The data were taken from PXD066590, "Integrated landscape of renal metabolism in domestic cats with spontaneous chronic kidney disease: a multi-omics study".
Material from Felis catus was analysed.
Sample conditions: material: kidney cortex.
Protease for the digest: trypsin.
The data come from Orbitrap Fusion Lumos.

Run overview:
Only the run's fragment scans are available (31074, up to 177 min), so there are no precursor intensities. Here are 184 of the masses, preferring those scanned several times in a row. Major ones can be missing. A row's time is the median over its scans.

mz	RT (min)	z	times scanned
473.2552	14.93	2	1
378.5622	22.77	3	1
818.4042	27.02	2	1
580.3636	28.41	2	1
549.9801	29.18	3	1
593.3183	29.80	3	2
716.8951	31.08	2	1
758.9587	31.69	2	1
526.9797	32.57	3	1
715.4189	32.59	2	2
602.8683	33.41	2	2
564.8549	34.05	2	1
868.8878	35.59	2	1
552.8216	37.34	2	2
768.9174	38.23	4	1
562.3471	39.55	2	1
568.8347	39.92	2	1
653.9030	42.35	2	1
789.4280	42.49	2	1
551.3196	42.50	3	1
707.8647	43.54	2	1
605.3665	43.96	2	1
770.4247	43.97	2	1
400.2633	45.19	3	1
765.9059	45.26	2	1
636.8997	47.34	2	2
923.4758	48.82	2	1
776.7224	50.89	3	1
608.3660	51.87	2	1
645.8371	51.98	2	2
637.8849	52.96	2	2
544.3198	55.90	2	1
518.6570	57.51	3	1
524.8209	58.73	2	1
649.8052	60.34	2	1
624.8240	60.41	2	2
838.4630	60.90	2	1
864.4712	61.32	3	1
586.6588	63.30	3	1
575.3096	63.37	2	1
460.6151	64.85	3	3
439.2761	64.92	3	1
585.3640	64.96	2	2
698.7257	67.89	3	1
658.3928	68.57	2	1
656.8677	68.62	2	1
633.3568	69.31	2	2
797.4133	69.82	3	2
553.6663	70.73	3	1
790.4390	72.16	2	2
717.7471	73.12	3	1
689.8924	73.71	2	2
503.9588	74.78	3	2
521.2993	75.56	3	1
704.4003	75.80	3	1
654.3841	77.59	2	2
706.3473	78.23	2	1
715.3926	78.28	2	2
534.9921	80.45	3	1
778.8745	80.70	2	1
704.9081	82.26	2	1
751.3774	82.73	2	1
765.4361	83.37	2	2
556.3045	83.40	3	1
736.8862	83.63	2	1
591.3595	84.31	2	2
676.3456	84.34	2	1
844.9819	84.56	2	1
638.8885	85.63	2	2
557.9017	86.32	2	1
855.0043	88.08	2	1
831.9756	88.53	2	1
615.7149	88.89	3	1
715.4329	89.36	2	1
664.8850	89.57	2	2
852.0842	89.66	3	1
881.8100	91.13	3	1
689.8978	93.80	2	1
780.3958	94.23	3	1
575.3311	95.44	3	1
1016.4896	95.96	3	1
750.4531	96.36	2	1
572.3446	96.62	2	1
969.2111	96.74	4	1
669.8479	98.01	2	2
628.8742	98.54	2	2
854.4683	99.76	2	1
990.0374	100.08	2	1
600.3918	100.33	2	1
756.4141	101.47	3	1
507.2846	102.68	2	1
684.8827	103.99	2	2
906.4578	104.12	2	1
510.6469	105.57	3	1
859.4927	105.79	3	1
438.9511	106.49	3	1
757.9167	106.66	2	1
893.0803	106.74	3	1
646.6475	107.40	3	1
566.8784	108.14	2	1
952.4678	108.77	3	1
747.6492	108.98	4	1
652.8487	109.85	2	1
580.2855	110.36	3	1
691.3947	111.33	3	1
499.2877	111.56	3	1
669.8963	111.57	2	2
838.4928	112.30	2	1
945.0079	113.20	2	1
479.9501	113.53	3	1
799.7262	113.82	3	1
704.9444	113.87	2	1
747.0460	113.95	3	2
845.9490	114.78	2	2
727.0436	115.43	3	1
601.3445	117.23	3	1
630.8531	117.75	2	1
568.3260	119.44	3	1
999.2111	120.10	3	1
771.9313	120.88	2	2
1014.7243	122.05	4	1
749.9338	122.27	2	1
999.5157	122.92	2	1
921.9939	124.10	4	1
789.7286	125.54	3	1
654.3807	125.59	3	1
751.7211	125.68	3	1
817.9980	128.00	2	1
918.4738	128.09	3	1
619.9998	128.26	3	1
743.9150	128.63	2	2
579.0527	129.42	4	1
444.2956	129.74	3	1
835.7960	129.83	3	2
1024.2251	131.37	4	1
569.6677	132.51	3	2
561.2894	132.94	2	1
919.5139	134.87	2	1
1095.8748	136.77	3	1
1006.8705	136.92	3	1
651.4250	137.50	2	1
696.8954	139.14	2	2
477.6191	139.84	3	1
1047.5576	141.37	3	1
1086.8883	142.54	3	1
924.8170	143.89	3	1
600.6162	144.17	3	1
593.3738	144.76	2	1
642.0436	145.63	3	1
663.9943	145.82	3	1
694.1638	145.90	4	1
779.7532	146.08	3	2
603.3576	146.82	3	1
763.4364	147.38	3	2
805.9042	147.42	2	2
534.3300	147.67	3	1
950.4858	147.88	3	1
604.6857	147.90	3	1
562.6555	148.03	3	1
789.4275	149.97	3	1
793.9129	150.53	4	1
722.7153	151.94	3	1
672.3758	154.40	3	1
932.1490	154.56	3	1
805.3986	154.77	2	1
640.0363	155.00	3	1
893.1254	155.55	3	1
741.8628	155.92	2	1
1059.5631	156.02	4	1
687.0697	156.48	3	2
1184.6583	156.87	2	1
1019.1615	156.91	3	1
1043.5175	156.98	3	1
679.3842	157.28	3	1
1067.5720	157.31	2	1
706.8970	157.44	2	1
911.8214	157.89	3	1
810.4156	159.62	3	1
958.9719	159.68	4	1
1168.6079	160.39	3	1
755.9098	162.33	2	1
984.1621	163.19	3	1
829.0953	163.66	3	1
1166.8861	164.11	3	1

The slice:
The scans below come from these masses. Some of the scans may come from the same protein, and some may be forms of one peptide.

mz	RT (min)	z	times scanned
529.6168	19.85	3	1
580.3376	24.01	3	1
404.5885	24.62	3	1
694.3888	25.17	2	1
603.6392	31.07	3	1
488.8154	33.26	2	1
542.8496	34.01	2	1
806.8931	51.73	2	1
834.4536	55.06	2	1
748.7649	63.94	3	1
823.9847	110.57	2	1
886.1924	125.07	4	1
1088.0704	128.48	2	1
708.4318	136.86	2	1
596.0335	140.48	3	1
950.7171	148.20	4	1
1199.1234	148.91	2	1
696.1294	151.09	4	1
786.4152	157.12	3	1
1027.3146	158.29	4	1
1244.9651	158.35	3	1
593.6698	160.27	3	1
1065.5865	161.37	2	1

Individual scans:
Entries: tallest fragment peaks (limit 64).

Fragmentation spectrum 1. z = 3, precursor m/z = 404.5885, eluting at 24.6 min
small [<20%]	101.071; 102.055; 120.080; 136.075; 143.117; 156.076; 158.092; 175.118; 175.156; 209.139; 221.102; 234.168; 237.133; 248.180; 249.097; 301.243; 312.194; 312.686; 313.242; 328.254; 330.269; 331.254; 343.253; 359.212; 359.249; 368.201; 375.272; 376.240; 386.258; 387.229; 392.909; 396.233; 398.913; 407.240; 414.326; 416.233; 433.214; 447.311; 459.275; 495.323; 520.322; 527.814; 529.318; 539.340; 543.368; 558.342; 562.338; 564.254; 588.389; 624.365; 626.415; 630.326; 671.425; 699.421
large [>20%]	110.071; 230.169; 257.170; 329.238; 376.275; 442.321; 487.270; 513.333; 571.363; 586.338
Best candidate: [TMT6plex]-VSPSVHK[TMT6plex]
Match confidence: 0.90
Marked peaks: imm(H) at 110.071 | internal-VH-CO at 209.139 | intact tag at 230.169 | internal-VH at 237.133 | y2++ at 257.170 | a1+ at 301.243 | b1+ at 329.238 | y1-NH3+ at 359.249 | y1+ at 376.275 | parent-NH3+++ at 398.913 | y2-H2O+ at 495.323 | a5+ at 671.425 | b5+ at 699.421

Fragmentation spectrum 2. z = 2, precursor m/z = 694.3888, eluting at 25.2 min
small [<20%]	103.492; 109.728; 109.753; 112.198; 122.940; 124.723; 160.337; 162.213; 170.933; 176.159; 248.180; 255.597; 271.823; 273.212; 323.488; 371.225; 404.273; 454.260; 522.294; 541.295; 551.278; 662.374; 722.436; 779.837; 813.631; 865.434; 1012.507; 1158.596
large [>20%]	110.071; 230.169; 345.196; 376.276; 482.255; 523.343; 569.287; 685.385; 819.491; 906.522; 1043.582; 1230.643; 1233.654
Best candidate: [TMT6plex]-DHSPAQFK[TMT6plex]
Match confidence: 0.99
Marked peaks: imm(H) at 110.071 | intact tag at 230.169 | b1+ at 345.196 | y1+ at 376.276 | a2+ at 454.260 | b2+ at 482.255 | y7++ at 522.294 | y2+ at 523.343 | a3+ at 541.295 | b3-H2O+ at 551.278 | b3+ at 569.287 | parent-H2O++ at 685.385 | y4+ at 722.436 | y5+ at 819.491 | b6+ at 865.434 | y6+ at 906.522 | b7+ at 1012.507 | y7+ at 1043.582

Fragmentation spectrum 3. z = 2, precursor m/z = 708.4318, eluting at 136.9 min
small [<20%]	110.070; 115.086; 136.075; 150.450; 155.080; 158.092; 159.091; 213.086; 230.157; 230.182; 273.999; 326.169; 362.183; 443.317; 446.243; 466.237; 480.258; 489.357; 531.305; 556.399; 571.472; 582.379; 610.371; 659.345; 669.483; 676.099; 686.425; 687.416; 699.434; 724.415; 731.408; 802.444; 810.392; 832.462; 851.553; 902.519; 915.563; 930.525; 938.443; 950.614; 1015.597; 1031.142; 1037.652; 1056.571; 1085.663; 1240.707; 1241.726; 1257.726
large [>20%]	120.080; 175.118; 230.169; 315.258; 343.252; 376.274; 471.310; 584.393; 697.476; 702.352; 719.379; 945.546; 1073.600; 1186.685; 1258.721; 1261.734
Best candidate: [TMT6plex]-LQLIPGVSGFR
Match confidence: 0.99
Marked peaks: imm(F) at 120.080 | internal-PG at 155.080 | y1-NH3+ at 158.092 | y1+ at 175.118 | intact tag at 230.169 | a1+ at 315.258 | b1+ at 343.252 | y3-NH3+ at 362.183 | a2+ at 443.317 | y4+ at 466.237 | b2+ at 471.310 | a3+ at 556.399 | b3+ at 584.393 | a4+ at 669.483 | b4+ at 697.476 | y7-NH3+ at 702.352 | y7+ at 719.379 | y8+ at 832.462 | b6+ at 851.553 | y9+ at 945.546 | b7+ at 950.614 | b8+ at 1037.652 | y10-NH3+ at 1056.571 | y10+ at 1073.600

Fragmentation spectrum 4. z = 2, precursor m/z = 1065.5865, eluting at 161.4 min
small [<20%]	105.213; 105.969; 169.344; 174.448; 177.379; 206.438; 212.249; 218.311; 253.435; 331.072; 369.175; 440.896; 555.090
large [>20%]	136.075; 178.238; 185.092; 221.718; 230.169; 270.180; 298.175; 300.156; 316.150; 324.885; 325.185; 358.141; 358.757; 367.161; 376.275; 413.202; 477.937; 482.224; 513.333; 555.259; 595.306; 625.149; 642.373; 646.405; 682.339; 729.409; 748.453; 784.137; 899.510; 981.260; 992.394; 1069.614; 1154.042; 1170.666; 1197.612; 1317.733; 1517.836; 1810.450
Best candidate: [Acetyl]-AALDSLSLFTGLGLSEHK[TMT6plex]
Match confidence: 0.99
Marked peaks: b2+ at 185.092 | intact tag at 230.169 | a3+ at 270.180 | b3+ at 298.175 | internal-ALD at 300.156 | internal-LDS at 316.150 | y1+ at 376.275 | b4+ at 413.202 | b5-H2O+ at 482.224 | y2+ at 513.333 | b6-H2O+ at 595.306 | y3+ at 642.373 | b7-H2O+ at 682.339 | y4+ at 729.409 | y6+ at 899.510 | y8+ at 1069.614 | y9+ at 1170.666 | y10+ at 1317.733 | y12+ at 1517.836

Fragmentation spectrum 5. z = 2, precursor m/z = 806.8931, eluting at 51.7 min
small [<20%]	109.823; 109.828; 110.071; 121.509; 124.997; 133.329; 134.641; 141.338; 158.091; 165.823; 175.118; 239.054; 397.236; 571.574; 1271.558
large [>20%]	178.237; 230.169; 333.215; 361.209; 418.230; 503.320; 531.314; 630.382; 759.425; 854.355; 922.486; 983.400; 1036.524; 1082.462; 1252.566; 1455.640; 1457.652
Best candidate: [TMT6plex]-MGIVEYNNQC[Carbamidomethyl]R
Match confidence: 0.99
Marked peaks: y1-NH3+ at 158.091 | y1+ at 175.118 | intact tag at 230.169 | a1+ at 333.215 | b1+ at 361.209 | b2+ at 418.230 | a3+ at 503.320 | b3+ at 531.314 | b4+ at 630.382 | b5+ at 759.425 | y6+ at 854.355 | b6+ at 922.486 | y7+ at 983.400 | b7+ at 1036.524 | y8+ at 1082.462 | y10+ at 1252.566

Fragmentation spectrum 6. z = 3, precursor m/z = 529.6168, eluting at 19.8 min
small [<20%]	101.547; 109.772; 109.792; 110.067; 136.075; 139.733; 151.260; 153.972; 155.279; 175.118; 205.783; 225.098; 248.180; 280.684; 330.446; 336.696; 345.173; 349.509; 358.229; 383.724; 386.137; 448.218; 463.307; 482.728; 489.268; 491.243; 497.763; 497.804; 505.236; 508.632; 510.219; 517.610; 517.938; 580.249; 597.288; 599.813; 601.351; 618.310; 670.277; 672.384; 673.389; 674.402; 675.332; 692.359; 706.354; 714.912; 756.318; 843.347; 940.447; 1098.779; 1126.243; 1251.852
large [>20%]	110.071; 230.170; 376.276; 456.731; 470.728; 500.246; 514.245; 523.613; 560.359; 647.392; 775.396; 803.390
Best candidate: [TMT6plex]-QMEGQHSPSK[TMT6plex]
Match confidence: 0.99
Marked peaks: imm(H) at 110.071 | internal-HS at 225.098 | intact tag at 230.170 | y3++ at 280.684 | b1+ at 358.229 | y1+ at 376.276 | y5-H2O++ at 383.724 | y2+ at 463.307 | b6++ at 470.728 | b2+ at 489.268 | b7-H2O++ at 505.236 | b7++ at 514.245 | parent-H2O+++ at 523.613 | y3+ at 560.359 | b3+ at 618.310 | y4+ at 647.392 | b4+ at 675.332 | a5+ at 775.396 | b5+ at 803.390 | b6+ at 940.447

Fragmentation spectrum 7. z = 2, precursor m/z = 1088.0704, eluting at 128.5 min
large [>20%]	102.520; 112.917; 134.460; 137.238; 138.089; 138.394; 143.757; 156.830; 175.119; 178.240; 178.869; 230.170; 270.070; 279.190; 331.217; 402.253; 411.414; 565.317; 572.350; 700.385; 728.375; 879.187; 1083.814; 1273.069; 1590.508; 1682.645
Best candidate: [TMT6plex]-TAYYLTSQTMVDNVALR
Match confidence: 0.90
Marked peaks: y1+ at 175.119 | intact tag at 230.170 | b1+ at 331.217 | b2+ at 402.253 | b3+ at 565.317 | y5+ at 572.350 | a4+ at 700.385 | b4+ at 728.375

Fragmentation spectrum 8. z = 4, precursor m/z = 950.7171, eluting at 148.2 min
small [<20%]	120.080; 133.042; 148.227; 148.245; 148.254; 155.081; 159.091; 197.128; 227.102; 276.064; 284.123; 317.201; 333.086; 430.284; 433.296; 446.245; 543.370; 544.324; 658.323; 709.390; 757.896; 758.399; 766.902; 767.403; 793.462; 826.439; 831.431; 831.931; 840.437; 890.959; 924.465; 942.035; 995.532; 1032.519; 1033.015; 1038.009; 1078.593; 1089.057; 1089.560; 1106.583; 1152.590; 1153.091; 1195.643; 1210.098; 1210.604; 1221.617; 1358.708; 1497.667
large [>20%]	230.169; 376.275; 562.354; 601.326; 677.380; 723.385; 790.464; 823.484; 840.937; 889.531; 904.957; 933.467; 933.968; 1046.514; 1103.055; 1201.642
Best candidate: [TMT6plex]-SEPDK[TMT6plex]ADPFSFEGPEIVDC[Carbamidomethyl]DGC[Carbamidomethyl]VIDWK[TMT6plex]
Match confidence: 0.99
Marked peaks: imm(F) at 120.080 | imm(C(cam)) at 133.042 | internal-GP at 155.081 | imm(W) at 159.091 | internal-EP at 227.102 | intact tag at 230.169 | internal-DC[Carbamidomethyl] at 276.064 | internal-ADP at 284.123 | b1+ at 317.201 | internal-C[Carbamidomethyl]DG at 333.086 | y1+ at 376.275 | b2+ at 446.245 | internal-DK[TMT6plex]A at 544.324 | y2+ at 562.354 | b7++ at 601.326 | b4+ at 658.323 | y3+ at 677.380 | b9++ at 723.385 | b10-H2O++ at 757.896 | b10-H2O++ isotope at 758.399 | b10++ at 766.902 | b10++ isotope at 767.403 | y4+ at 790.464 | b11-H2O++ at 831.431 | b11-H2O++ isotope at 831.931 | b11++ at 840.437 | b11++ isotope at 840.937 | y5+ at 889.531 | b12++ at 904.957 | b13-H2O++ at 924.465 | b13++ at 933.467 | b13++ isotope at 933.968 | b15-NH3++ at 1038.009 | b15++ at 1046.514 | y7-NH3+ at 1089.560 | b16++ at 1103.055 | y7+ at 1106.583 | b17++ at 1152.590 | b17++ isotope at 1153.091 | b7+ at 1201.642 | b18++ at 1210.098 | b18++ isotope at 1210.604 | y8+ at 1221.617

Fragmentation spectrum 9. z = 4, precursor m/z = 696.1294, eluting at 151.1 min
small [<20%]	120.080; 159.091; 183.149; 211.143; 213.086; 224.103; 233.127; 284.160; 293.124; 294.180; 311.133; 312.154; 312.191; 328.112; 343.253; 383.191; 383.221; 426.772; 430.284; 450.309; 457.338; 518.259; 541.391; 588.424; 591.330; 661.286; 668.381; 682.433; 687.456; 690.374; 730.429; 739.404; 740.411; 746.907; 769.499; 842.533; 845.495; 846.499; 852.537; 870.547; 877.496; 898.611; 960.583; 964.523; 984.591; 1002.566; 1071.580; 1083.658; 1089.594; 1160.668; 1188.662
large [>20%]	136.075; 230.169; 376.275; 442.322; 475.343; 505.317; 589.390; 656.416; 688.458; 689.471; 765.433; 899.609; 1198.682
Best candidate: [TMT6plex]-LVVDLTNVDPDVAYSSVPYEK[TMT6plex]
Match confidence: 0.99
Marked peaks: imm(Y) at 136.075 | intact tag at 230.169 | internal-SVP at 284.160 | internal-VDP at 312.154 | internal-DPD at 328.112 | b1+ at 343.253 | y1+ at 376.275 | internal-PDVA at 383.191 | y4++ at 383.221 | b2+ at 442.322 | y2+ at 505.317 | b3+ at 541.391 | b4+ at 656.416 | y3+ at 668.381 | y4+ at 765.433 | b5+ at 769.499 | b6-H2O+ at 852.537 | b6+ at 870.547 | b7+ at 984.591 | b8+ at 1083.658 | b9+ at 1198.682

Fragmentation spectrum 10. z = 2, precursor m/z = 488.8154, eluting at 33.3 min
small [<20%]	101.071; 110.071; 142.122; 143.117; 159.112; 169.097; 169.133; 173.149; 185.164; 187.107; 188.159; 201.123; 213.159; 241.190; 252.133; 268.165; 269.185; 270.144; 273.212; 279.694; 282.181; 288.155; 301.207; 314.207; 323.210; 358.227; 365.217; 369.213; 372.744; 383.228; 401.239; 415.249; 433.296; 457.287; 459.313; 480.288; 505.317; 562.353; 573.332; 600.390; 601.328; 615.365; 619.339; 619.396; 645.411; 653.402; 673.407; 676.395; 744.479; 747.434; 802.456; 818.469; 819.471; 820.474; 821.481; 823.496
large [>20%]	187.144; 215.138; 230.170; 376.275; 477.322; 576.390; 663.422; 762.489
Best candidate: unknown

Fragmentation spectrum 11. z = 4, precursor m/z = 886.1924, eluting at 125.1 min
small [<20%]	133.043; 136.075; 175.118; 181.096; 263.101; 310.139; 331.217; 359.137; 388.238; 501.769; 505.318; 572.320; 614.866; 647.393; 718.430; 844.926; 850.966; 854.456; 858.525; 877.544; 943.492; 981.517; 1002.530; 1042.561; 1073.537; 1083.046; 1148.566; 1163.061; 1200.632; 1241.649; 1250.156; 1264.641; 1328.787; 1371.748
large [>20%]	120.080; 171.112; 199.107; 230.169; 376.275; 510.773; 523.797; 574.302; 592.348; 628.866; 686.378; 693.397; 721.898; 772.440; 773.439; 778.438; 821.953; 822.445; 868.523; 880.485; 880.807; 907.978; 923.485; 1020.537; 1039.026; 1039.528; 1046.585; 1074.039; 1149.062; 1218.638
Best candidate: [TMT6plex]-SAADK[TMT6plex]DPIDALSGDFDSC[Carbamidomethyl]PTPTETSEK[TMT6plex]
Match confidence: 0.99
Marked peaks: imm(F) at 120.080 | imm(C(cam)) at 133.043 | internal-PT-CO at 171.112 | internal-PT-H2O at 181.096 | internal-PT at 199.107 | intact tag at 230.169 | internal-DF at 263.101 | internal-C[Carbamidomethyl]PT at 359.137 | y1+ at 376.275 | b2+ at 388.238 | y7-H2O++ at 501.769 | y2+ at 505.318 | y7++ at 510.773 | b6++ at 523.797 | b7++ at 572.320 | b4+ at 574.302 | y3+ at 592.348 | b8++ at 628.866 | b9++ at 686.378 | y4+ at 693.397 | b10++ at 721.898 | b11++ at 778.438 | b12++ at 821.953 | y5+ at 822.445 | b14++ at 907.978 | y6+ at 923.485 | b15++ at 981.517 | y7-H2O+ at 1002.530 | y7+ at 1020.537 | b16++ at 1039.026 | b16++ isotope at 1039.528 | b6+ at 1046.585 | b17-H2O++ at 1073.537 | b17-H2O++ isotope at 1074.039 | y9-H2O+ at 1200.632 | y9+ at 1218.638 | b9+ at 1371.748

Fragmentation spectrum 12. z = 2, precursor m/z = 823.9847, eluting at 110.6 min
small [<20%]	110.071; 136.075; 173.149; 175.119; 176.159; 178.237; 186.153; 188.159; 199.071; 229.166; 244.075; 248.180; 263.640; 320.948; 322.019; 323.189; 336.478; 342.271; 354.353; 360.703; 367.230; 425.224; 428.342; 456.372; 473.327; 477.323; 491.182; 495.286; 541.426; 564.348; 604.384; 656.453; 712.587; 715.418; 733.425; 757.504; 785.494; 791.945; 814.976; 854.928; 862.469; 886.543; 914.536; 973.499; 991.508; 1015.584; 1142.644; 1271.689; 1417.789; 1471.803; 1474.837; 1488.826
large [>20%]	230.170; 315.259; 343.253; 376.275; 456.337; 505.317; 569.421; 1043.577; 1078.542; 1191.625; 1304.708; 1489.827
Best candidate: [TMT6plex]-ILLSEEEVEK[TMT6plex]
Match confidence: 0.99
Marked peaks: intact tag at 230.170 | a1+ at 315.259 | b1+ at 343.253 | y1+ at 376.275 | a2+ at 428.342 | b2+ at 456.337 | y2+ at 505.317 | a3+ at 541.426 | b3+ at 569.421 | y3+ at 604.384 | b4+ at 656.453 | y4-H2O+ at 715.418 | y4+ at 733.425 | a5+ at 757.504 | b5+ at 785.494 | parent-H2O++ at 814.976 | y5+ at 862.469 | a6+ at 886.543 | b6+ at 914.536 | y6-H2O+ at 973.499 | y6+ at 991.508 | a7+ at 1015.584 | b7+ at 1043.577 | y7+ at 1078.542 | b8+ at 1142.644 | y8+ at 1191.625 | b9+ at 1271.689 | y9+ at 1304.708

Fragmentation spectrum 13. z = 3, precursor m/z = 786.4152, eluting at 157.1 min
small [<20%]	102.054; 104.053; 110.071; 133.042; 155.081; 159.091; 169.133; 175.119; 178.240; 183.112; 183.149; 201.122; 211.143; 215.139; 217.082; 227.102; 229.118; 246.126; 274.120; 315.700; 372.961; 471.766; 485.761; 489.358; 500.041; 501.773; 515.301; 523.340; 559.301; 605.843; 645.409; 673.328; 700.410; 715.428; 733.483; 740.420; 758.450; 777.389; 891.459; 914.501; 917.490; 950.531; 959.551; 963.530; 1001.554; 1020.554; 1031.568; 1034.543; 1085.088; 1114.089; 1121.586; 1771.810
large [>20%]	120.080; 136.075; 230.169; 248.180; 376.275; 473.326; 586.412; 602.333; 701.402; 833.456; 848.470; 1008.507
Best candidate: [TMT6plex]-VDSAVFC[Carbamidomethyl]LC[Carbamidomethyl]LDDFPIK[TMT6plex]
Match confidence: 0.99
Marked peaks: imm(F) at 120.080 | imm(C(cam)) at 133.042 | intact tag at 230.169 | y1+ at 376.275 | y2+ at 489.358 | y3+ at 586.412 | b4+ at 602.333 | b5+ at 701.402 | y4+ at 733.483 | b6+ at 848.470 | y6+ at 963.530 | b7+ at 1008.507 | b8+ at 1121.586 | b13+ at 1771.810

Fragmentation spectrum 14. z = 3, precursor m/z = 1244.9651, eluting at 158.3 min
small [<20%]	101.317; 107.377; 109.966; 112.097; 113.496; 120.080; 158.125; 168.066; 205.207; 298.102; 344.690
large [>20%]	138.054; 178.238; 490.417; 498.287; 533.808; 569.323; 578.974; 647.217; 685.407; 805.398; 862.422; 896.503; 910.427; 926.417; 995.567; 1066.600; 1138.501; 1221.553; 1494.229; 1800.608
Best candidate: [TMT6plex]-VLQDPNVAAFMVEPIQGEAGVVVPDPGYM[Oxidation]MGVR picked at isotope +2
Match confidence: 0.20
Runners-up: [TMT6plex]-VLQDPNVAAFMVEPIQGEAGVVVPDPGYMM[Oxidation]GVR picked at isotope +2 0.20; [TMT6plex]-VLQDPNVAAFMVEPIQGEAGVVVPDP[Oxidation]GYMMGVR picked at isotope +2 0.15; other 0.45
Too few site-determining ions to place the modification firmly.
Marked peaks for the first candidate: imm(F) at 120.080 | b4+ at 685.407 | y8-CH4SO+ at 862.422 | b6+ at 896.503 | y8+ at 926.417 | b7+ at 995.567 | b8+ at 1066.600 | y10+ at 1138.501

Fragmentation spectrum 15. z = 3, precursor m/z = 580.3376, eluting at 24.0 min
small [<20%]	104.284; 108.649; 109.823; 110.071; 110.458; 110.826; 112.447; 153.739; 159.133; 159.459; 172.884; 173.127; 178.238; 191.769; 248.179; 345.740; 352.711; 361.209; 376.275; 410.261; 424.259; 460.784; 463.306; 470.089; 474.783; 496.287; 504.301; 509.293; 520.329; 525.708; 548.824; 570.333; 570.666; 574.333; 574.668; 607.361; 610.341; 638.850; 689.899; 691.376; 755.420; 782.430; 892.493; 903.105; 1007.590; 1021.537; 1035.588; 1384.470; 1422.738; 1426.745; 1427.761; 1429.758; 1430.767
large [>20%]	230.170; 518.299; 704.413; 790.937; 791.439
Best candidate: [TMT6plex]-MK[TMT6plex]ETSPSGSK[TMT6plex]
Match confidence: 0.99
Marked peaks: intact tag at 230.170 | y5++ at 352.711 | b1+ at 361.209 | y1+ at 376.275 | b3++ at 424.259 | y2+ at 463.306 | b4++ at 474.783 | b5-H2O++ at 509.293 | b5++ at 518.299 | y3+ at 520.329 | parent-H2O+++ at 574.333 | parent-H2O+++ isotope at 574.668 | y4+ at 607.361 | b7++ at 610.341 | b8++ at 638.850 | y9++ at 689.899 | y5+ at 704.413 | y6+ at 791.439 | y7+ at 892.493 | a5+ at 1007.590 | y8+ at 1021.537 | b5+ at 1035.588

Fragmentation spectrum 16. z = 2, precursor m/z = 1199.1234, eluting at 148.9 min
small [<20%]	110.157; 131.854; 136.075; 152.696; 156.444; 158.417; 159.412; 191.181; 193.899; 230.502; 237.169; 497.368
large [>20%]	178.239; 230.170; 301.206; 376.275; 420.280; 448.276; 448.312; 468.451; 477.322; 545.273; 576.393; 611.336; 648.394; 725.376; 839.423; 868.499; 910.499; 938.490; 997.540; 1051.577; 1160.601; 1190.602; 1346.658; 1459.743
Best candidate: [TMT6plex]-AFYNNVLGEYEEYVTK[TMT6plex]
Match confidence: 0.99
Marked peaks: imm(Y) at 136.075 | intact tag at 230.170 | b1+ at 301.206 | y1+ at 376.275 | a2+ at 420.280 | b2+ at 448.276 | y2+ at 477.322 | y3+ at 576.393 | b3+ at 611.336 | b4+ at 725.376 | b5+ at 839.423 | y5+ at 868.499 | a6+ at 910.499 | b6+ at 938.490 | y6+ at 997.540 | b7+ at 1051.577 | y7+ at 1160.601 | parent-NH3++ at 1190.602 | y9+ at 1346.658 | y10+ at 1459.743

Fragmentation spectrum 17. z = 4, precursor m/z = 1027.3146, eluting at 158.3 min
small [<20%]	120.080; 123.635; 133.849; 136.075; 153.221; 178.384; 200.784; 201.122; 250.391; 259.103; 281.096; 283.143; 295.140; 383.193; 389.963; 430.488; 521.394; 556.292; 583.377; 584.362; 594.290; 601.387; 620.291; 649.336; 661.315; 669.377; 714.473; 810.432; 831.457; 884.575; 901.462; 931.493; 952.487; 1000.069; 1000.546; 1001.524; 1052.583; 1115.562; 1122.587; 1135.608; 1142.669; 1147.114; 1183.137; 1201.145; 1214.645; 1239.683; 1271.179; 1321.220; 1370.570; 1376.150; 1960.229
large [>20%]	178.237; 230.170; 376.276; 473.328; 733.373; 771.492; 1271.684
Best candidate: [TMT6plex]-M[Oxidation]QDLPAVDLSLVNK[TMT6plex]DENAIYFLGNSLGLQPK[TMT6plex]
Match confidence: 0.99
Marked peaks: imm(F) at 120.080 | imm(Y) at 136.075 | internal-LS at 201.122 | intact tag at 230.170 | internal-GNS at 259.103 | y1+ at 376.276 | internal-PAVD at 383.193 | y2+ at 473.328 | b3-CH4SO+ at 556.292 | y3-H2O+ at 583.377 | y3-NH3+ at 584.362 | y3+ at 601.387 | b3+ at 620.291 | b4-CH4SO+ at 669.377 | y4+ at 714.473 | b4+ at 733.373 | y5+ at 771.492 | y6+ at 884.575 | b6+ at 901.462 | b14++ at 1000.069 | b8+ at 1115.562 | y9+ at 1142.669 | b18++ at 1214.645 | b19++ at 1271.179 | b19++ isotope at 1271.684

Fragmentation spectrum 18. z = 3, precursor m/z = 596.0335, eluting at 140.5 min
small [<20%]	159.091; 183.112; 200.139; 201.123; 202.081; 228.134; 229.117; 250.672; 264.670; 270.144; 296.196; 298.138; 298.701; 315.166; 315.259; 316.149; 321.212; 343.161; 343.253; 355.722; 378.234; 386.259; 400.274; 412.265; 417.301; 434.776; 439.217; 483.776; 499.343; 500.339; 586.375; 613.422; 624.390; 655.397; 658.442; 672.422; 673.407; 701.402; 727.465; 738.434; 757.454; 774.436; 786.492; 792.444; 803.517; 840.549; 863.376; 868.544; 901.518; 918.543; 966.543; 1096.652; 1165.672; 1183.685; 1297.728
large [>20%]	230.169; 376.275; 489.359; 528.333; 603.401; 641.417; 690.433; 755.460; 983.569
Best candidate: [TMT6plex]-LGQLNIDISNIK[TMT6plex]
Match confidence: 0.99
Marked peaks: internal-IS-H2O at 183.112 | internal-LN-CO at 200.139 | internal-IS at 201.123 | internal-SN at 202.081 | internal-LN at 228.134 | internal-ID at 229.117 | intact tag at 230.169 | internal-DIS-H2O at 298.138 | internal-ISN at 315.166 | a1+ at 315.259 | internal-DIS at 316.149 | internal-NID at 343.161 | b1+ at 343.253 | y1+ at 376.275 | b2+ at 400.274 | y2+ at 489.359 | a3+ at 500.339 | b3+ at 528.333 | y3-NH3+ at 586.375 | y3+ at 603.401 | a4+ at 613.422 | b4-NH3+ at 624.390 | b4+ at 641.417 | y4-H2O+ at 672.422 | y4-NH3+ at 673.407 | y4+ at 690.433 | a5+ at 727.465 | b5-NH3+ at 738.434 | b5+ at 755.460 | y5-NH3+ at 786.492 | y5+ at 803.517 | a6+ at 840.549 | b6+ at 868.544 | y6-NH3+ at 901.518 | y6+ at 918.543 | b7-NH3+ at 966.543 | b7+ at 983.569 | b8+ at 1096.652 | b9-H2O+ at 1165.672 | b9+ at 1183.685 | b10+ at 1297.728

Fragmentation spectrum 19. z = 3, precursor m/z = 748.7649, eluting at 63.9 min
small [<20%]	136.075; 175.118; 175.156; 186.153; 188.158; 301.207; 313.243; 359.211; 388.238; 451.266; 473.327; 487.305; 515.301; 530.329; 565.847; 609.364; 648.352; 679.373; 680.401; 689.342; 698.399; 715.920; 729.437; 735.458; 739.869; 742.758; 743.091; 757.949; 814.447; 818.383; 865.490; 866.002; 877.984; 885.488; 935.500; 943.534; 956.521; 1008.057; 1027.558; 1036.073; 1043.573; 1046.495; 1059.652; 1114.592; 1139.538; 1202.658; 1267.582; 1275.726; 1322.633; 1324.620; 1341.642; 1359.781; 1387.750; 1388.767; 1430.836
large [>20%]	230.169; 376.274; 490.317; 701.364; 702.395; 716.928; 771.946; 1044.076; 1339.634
Best candidate: [TMT6plex]-EGVADIAAASAK[TMT6plex]PDNK[TMT6plex]
Match confidence: 0.99
Marked peaks: intact tag at 230.169 | b1+ at 359.211 | y1+ at 376.274 | a2+ at 388.238 | a3+ at 487.305 | y2+ at 490.317 | b3+ at 515.301 | y5++ at 530.329 | y6++ at 565.847 | y7++ at 609.364 | y9++ at 680.401 | b5+ at 701.364 | y4+ at 702.395 | y10++ at 715.920 | parent-H2O+++ at 742.758 | parent-NH3+++ at 743.091 | b12++ at 771.946 | b6+ at 814.447 | y13++ at 865.490 | b14++ at 877.984 | b7+ at 885.488 | y15++ at 943.534 | b8+ at 956.521 | b9+ at 1027.558 | y5+ at 1059.652 | b10+ at 1114.592 | y10+ at 1430.836

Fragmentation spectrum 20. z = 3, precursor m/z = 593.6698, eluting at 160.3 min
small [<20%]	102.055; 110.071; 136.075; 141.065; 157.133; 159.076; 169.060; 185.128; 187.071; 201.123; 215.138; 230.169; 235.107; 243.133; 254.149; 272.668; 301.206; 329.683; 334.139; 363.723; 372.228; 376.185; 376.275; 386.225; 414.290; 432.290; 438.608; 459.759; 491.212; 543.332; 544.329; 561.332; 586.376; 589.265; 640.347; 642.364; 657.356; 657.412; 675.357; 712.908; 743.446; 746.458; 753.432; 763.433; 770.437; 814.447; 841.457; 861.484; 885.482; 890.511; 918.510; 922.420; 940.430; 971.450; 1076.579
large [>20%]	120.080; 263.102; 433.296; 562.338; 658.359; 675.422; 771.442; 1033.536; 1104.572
Best candidate: [TMT6plex]-ALEDIFDAIEGK[TMT6plex]
Match confidence: 0.99
Marked peaks: imm(E) at 102.055 | imm(F) at 120.080 | internal-AI-CO at 157.133 | internal-DA-CO at 159.076 | internal-AI at 185.128 | internal-DA at 187.071 | internal-LE-CO at 215.138 | intact tag at 230.169 | internal-FD-CO at 235.107 | internal-LE at 243.133 | internal-FD at 263.102 | y3-H2O++ at 272.668 | b1+ at 301.206 | internal-FDA at 334.139 | internal-DIF at 376.185 | y1+ at 376.275 | b2+ at 414.290 | y2+ at 433.296 | internal-DIFD at 491.212 | b3+ at 543.332 | y3-H2O+ at 544.329 | y3+ at 562.338 | b4-H2O+ at 640.347 | y4-H2O+ at 657.412 | b4+ at 658.359 | y4+ at 675.422 | a5+ at 743.446 | y5+ at 746.458 | b5-H2O+ at 753.432 | b5+ at 771.442 | y6+ at 861.484 | a6+ at 890.511 | b6+ at 918.510 | b7+ at 1033.536 | a8+ at 1076.579 | b8+ at 1104.572

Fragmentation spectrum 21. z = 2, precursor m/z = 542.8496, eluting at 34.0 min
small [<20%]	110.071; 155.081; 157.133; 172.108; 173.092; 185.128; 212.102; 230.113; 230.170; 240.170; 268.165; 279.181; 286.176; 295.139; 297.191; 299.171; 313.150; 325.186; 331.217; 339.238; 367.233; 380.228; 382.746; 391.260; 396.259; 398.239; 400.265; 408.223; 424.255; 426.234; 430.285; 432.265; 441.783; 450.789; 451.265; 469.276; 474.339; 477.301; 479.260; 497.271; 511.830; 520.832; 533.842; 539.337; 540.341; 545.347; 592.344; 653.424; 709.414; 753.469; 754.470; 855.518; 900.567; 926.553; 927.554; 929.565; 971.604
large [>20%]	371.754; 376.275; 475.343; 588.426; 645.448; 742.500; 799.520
Best candidate: IATGPGIVK[TMT6plex]
Match confidence: 0.99
Marked peaks: internal-GP at 155.081 | a2+ at 157.133 | internal-AT at 173.092 | b2+ at 185.128 | internal-GPG at 212.102 | internal-ATG at 230.113 | intact tag at 230.170 | b3-H2O+ at 268.165 | b3+ at 286.176 | internal-TGPG at 313.150 | b4-H2O+ at 325.186 | internal-PGIV at 367.233 | y5++ at 371.754 | y1+ at 376.275 | y6++ at 400.265 | y7-H2O++ at 441.783 | y7++ at 450.789 | a6+ at 469.276 | y2+ at 475.343 | y8-H2O++ at 477.301 | b6-H2O+ at 479.260 | b6+ at 497.271 | parent-H2O++ at 533.842 | y3+ at 588.426 | b7-H2O+ at 592.344 | y4+ at 645.448 | y5+ at 742.500 | y6+ at 799.520 | y7+ at 900.567 | y8+ at 971.604

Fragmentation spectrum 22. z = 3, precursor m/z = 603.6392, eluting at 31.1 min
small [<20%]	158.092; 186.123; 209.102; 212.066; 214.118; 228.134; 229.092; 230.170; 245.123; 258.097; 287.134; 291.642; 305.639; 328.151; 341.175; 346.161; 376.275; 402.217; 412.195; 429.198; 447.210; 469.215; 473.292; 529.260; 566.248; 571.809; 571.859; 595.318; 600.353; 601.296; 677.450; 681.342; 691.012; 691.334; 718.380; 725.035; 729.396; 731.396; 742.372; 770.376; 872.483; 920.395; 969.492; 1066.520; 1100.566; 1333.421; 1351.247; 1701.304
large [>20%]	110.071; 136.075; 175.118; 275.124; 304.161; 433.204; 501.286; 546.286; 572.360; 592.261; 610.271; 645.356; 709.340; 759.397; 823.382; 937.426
Best candidate: HHATYVNNLNVLEER
Match confidence: 0.99
Marked peaks: imm(H) at 110.071 | imm(Y) at 136.075 | y1-NH3+ at 158.092 | y1+ at 175.118 | internal-VN-CO at 186.123 | internal-HA at 209.102 | internal-VN at 214.118 | internal-NL at 228.134 | internal-NN at 229.092 | b2+ at 275.124 | y2-NH3+ at 287.134 | y2+ at 304.161 | b5++ at 305.639 | b3-H2O+ at 328.151 | b3+ at 346.161 | b7++ at 412.195 | b4-H2O+ at 429.198 | y3+ at 433.204 | b4+ at 447.210 | b8++ at 469.215 | y4-NH3+ at 529.260 | y4+ at 546.286 | b5-H2O+ at 592.261 | b5+ at 610.271 | y5+ at 645.356 | a6+ at 681.342 | b6-H2O+ at 691.334 | b6+ at 709.340 | y6-NH3+ at 742.372 | y6+ at 759.397 | b7+ at 823.382 | y7+ at 872.483 | b8-NH3+ at 920.395 | b8+ at 937.426 | y8-NH3+ at 969.492 | y9+ at 1100.566

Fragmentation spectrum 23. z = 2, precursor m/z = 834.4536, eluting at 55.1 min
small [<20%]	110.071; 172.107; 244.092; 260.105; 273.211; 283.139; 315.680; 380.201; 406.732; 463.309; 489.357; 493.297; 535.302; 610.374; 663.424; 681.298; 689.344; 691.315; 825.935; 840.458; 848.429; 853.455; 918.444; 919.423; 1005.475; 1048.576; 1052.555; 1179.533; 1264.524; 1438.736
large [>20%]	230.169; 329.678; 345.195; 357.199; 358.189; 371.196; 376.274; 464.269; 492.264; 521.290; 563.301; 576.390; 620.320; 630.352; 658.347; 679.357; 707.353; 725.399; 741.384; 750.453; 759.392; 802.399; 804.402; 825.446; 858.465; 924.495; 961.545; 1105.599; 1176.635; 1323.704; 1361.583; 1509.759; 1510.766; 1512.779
Best candidate: [TMT6plex]-DFAGSPNSSSLK[TMT6plex]
Match confidence: 0.99
Marked peaks: intact tag at 230.169 | b1+ at 345.195 | y1+ at 376.274 | a2+ at 464.269 | y2+ at 489.357 | b2+ at 492.264 | a3+ at 535.302 | b3+ at 563.301 | y3+ at 576.390 | b4+ at 620.320 | y4+ at 663.424 | a5+ at 679.357 | b5-H2O+ at 689.344 | b5+ at 707.353 | y5+ at 750.453 | b6+ at 804.402 | parent-H2O++ at 825.446 | parent-NH3++ at 825.935 | b7+ at 918.444 | y7+ at 961.545 | b8+ at 1005.475 | y8+ at 1048.576 | y9+ at 1105.599 | y10+ at 1176.635 | b10+ at 1179.533 | y11+ at 1323.704

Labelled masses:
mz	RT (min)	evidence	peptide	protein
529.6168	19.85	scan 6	[TMT6plex]-QMEGQHSPSK[TMT6plex]	CAST
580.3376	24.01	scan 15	[TMT6plex]-MK[TMT6plex]ETSPSGSK[TMT6plex]	CHCHD3
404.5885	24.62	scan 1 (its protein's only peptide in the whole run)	[TMT6plex]-VSPSVHK[TMT6plex]	HDAC4 (rests on one peptide)
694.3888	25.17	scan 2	[TMT6plex]-DHSPAQFK[TMT6plex]	MECR
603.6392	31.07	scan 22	HHATYVNNLNVLEER	SOD2
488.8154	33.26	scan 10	not assigned	-
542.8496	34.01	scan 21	IATGPGIVK[TMT6plex]	SYPL1
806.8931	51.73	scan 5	[TMT6plex]-MGIVEYNNQC[Carbamidomethyl]R	IARS1
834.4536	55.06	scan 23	[TMT6plex]-DFAGSPNSSSLK[TMT6plex]	CAST
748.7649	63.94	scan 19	[TMT6plex]-EGVADIAAASAK[TMT6plex]PDNK[TMT6plex]	CAST
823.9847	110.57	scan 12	[TMT6plex]-ILLSEEEVEK[TMT6plex]	PPCS
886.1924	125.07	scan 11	[TMT6plex]-SAADK[TMT6plex]DPIDALSGDFDSC[Carbamidomethyl]PTPTETSEK[TMT6plex]	CAST
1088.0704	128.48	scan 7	[TMT6plex]-TAYYLTSQTMVDNVALR	ECHDC3
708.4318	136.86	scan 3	[TMT6plex]-LQLIPGVSGFR	KYNU
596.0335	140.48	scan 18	[TMT6plex]-LGQLNIDISNIK[TMT6plex]	glycerol kinase (A0ABI7YSC8)
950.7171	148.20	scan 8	[TMT6plex]-SEPDK[TMT6plex]ADPFSFEGPEIVDC[Carbamidomethyl]DGC[Carbamidomethyl]VIDWK[TMT6plex]	NAP1L4
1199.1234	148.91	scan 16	[TMT6plex]-AFYNNVLGEYEEYVTK[TMT6plex]	OAT
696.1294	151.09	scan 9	[TMT6plex]-LVVDLTNVDPDVAYSSVPYEK[TMT6plex]	LTA4H
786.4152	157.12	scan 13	[TMT6plex]-VDSAVFC[Carbamidomethyl]LC[Carbamidomethyl]LDDFPIK[TMT6plex]	CPT2
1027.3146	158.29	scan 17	[TMT6plex]-M[Oxidation]QDLPAVDLSLVNK[TMT6plex]DENAIYFLGNSLGLQPK[TMT6plex]	KYNU
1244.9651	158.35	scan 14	[TMT6plex]-VLQDPNVAAFMVEPIQGEAGVVVPDPGYM[Oxidation]MGVR picked at isotope +2 (only a guess)	OAT, if the peptide is right
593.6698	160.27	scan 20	[TMT6plex]-ALEDIFDAIEGK[TMT6plex]	CPT2
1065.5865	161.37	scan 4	[Acetyl]-AALDSLSLFTGLGLSEHK[TMT6plex]	QARS1

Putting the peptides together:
- Scans 3 and 17: 2 peptides of Kynureninase (KYNU, A0ABI7ZBI4). These scans cover residues 51-81 and 320-330 of its 469 residues.
- Scans 6, 11, 19 and 23: 4 peptides of Calpastatin (CAST, A0ABI7WUM1). These scans cover residues 97-106, 195-210, 603-614 and 729-755 of its 799 residues.
- Scans 13 and 20: 2 peptides of Carnitine O-palmitoyltransferase 2, mitochondrial (CPT2, A0ABI7ZFN6). These scans cover residues 318-333 and 643-654 of its 658 residues.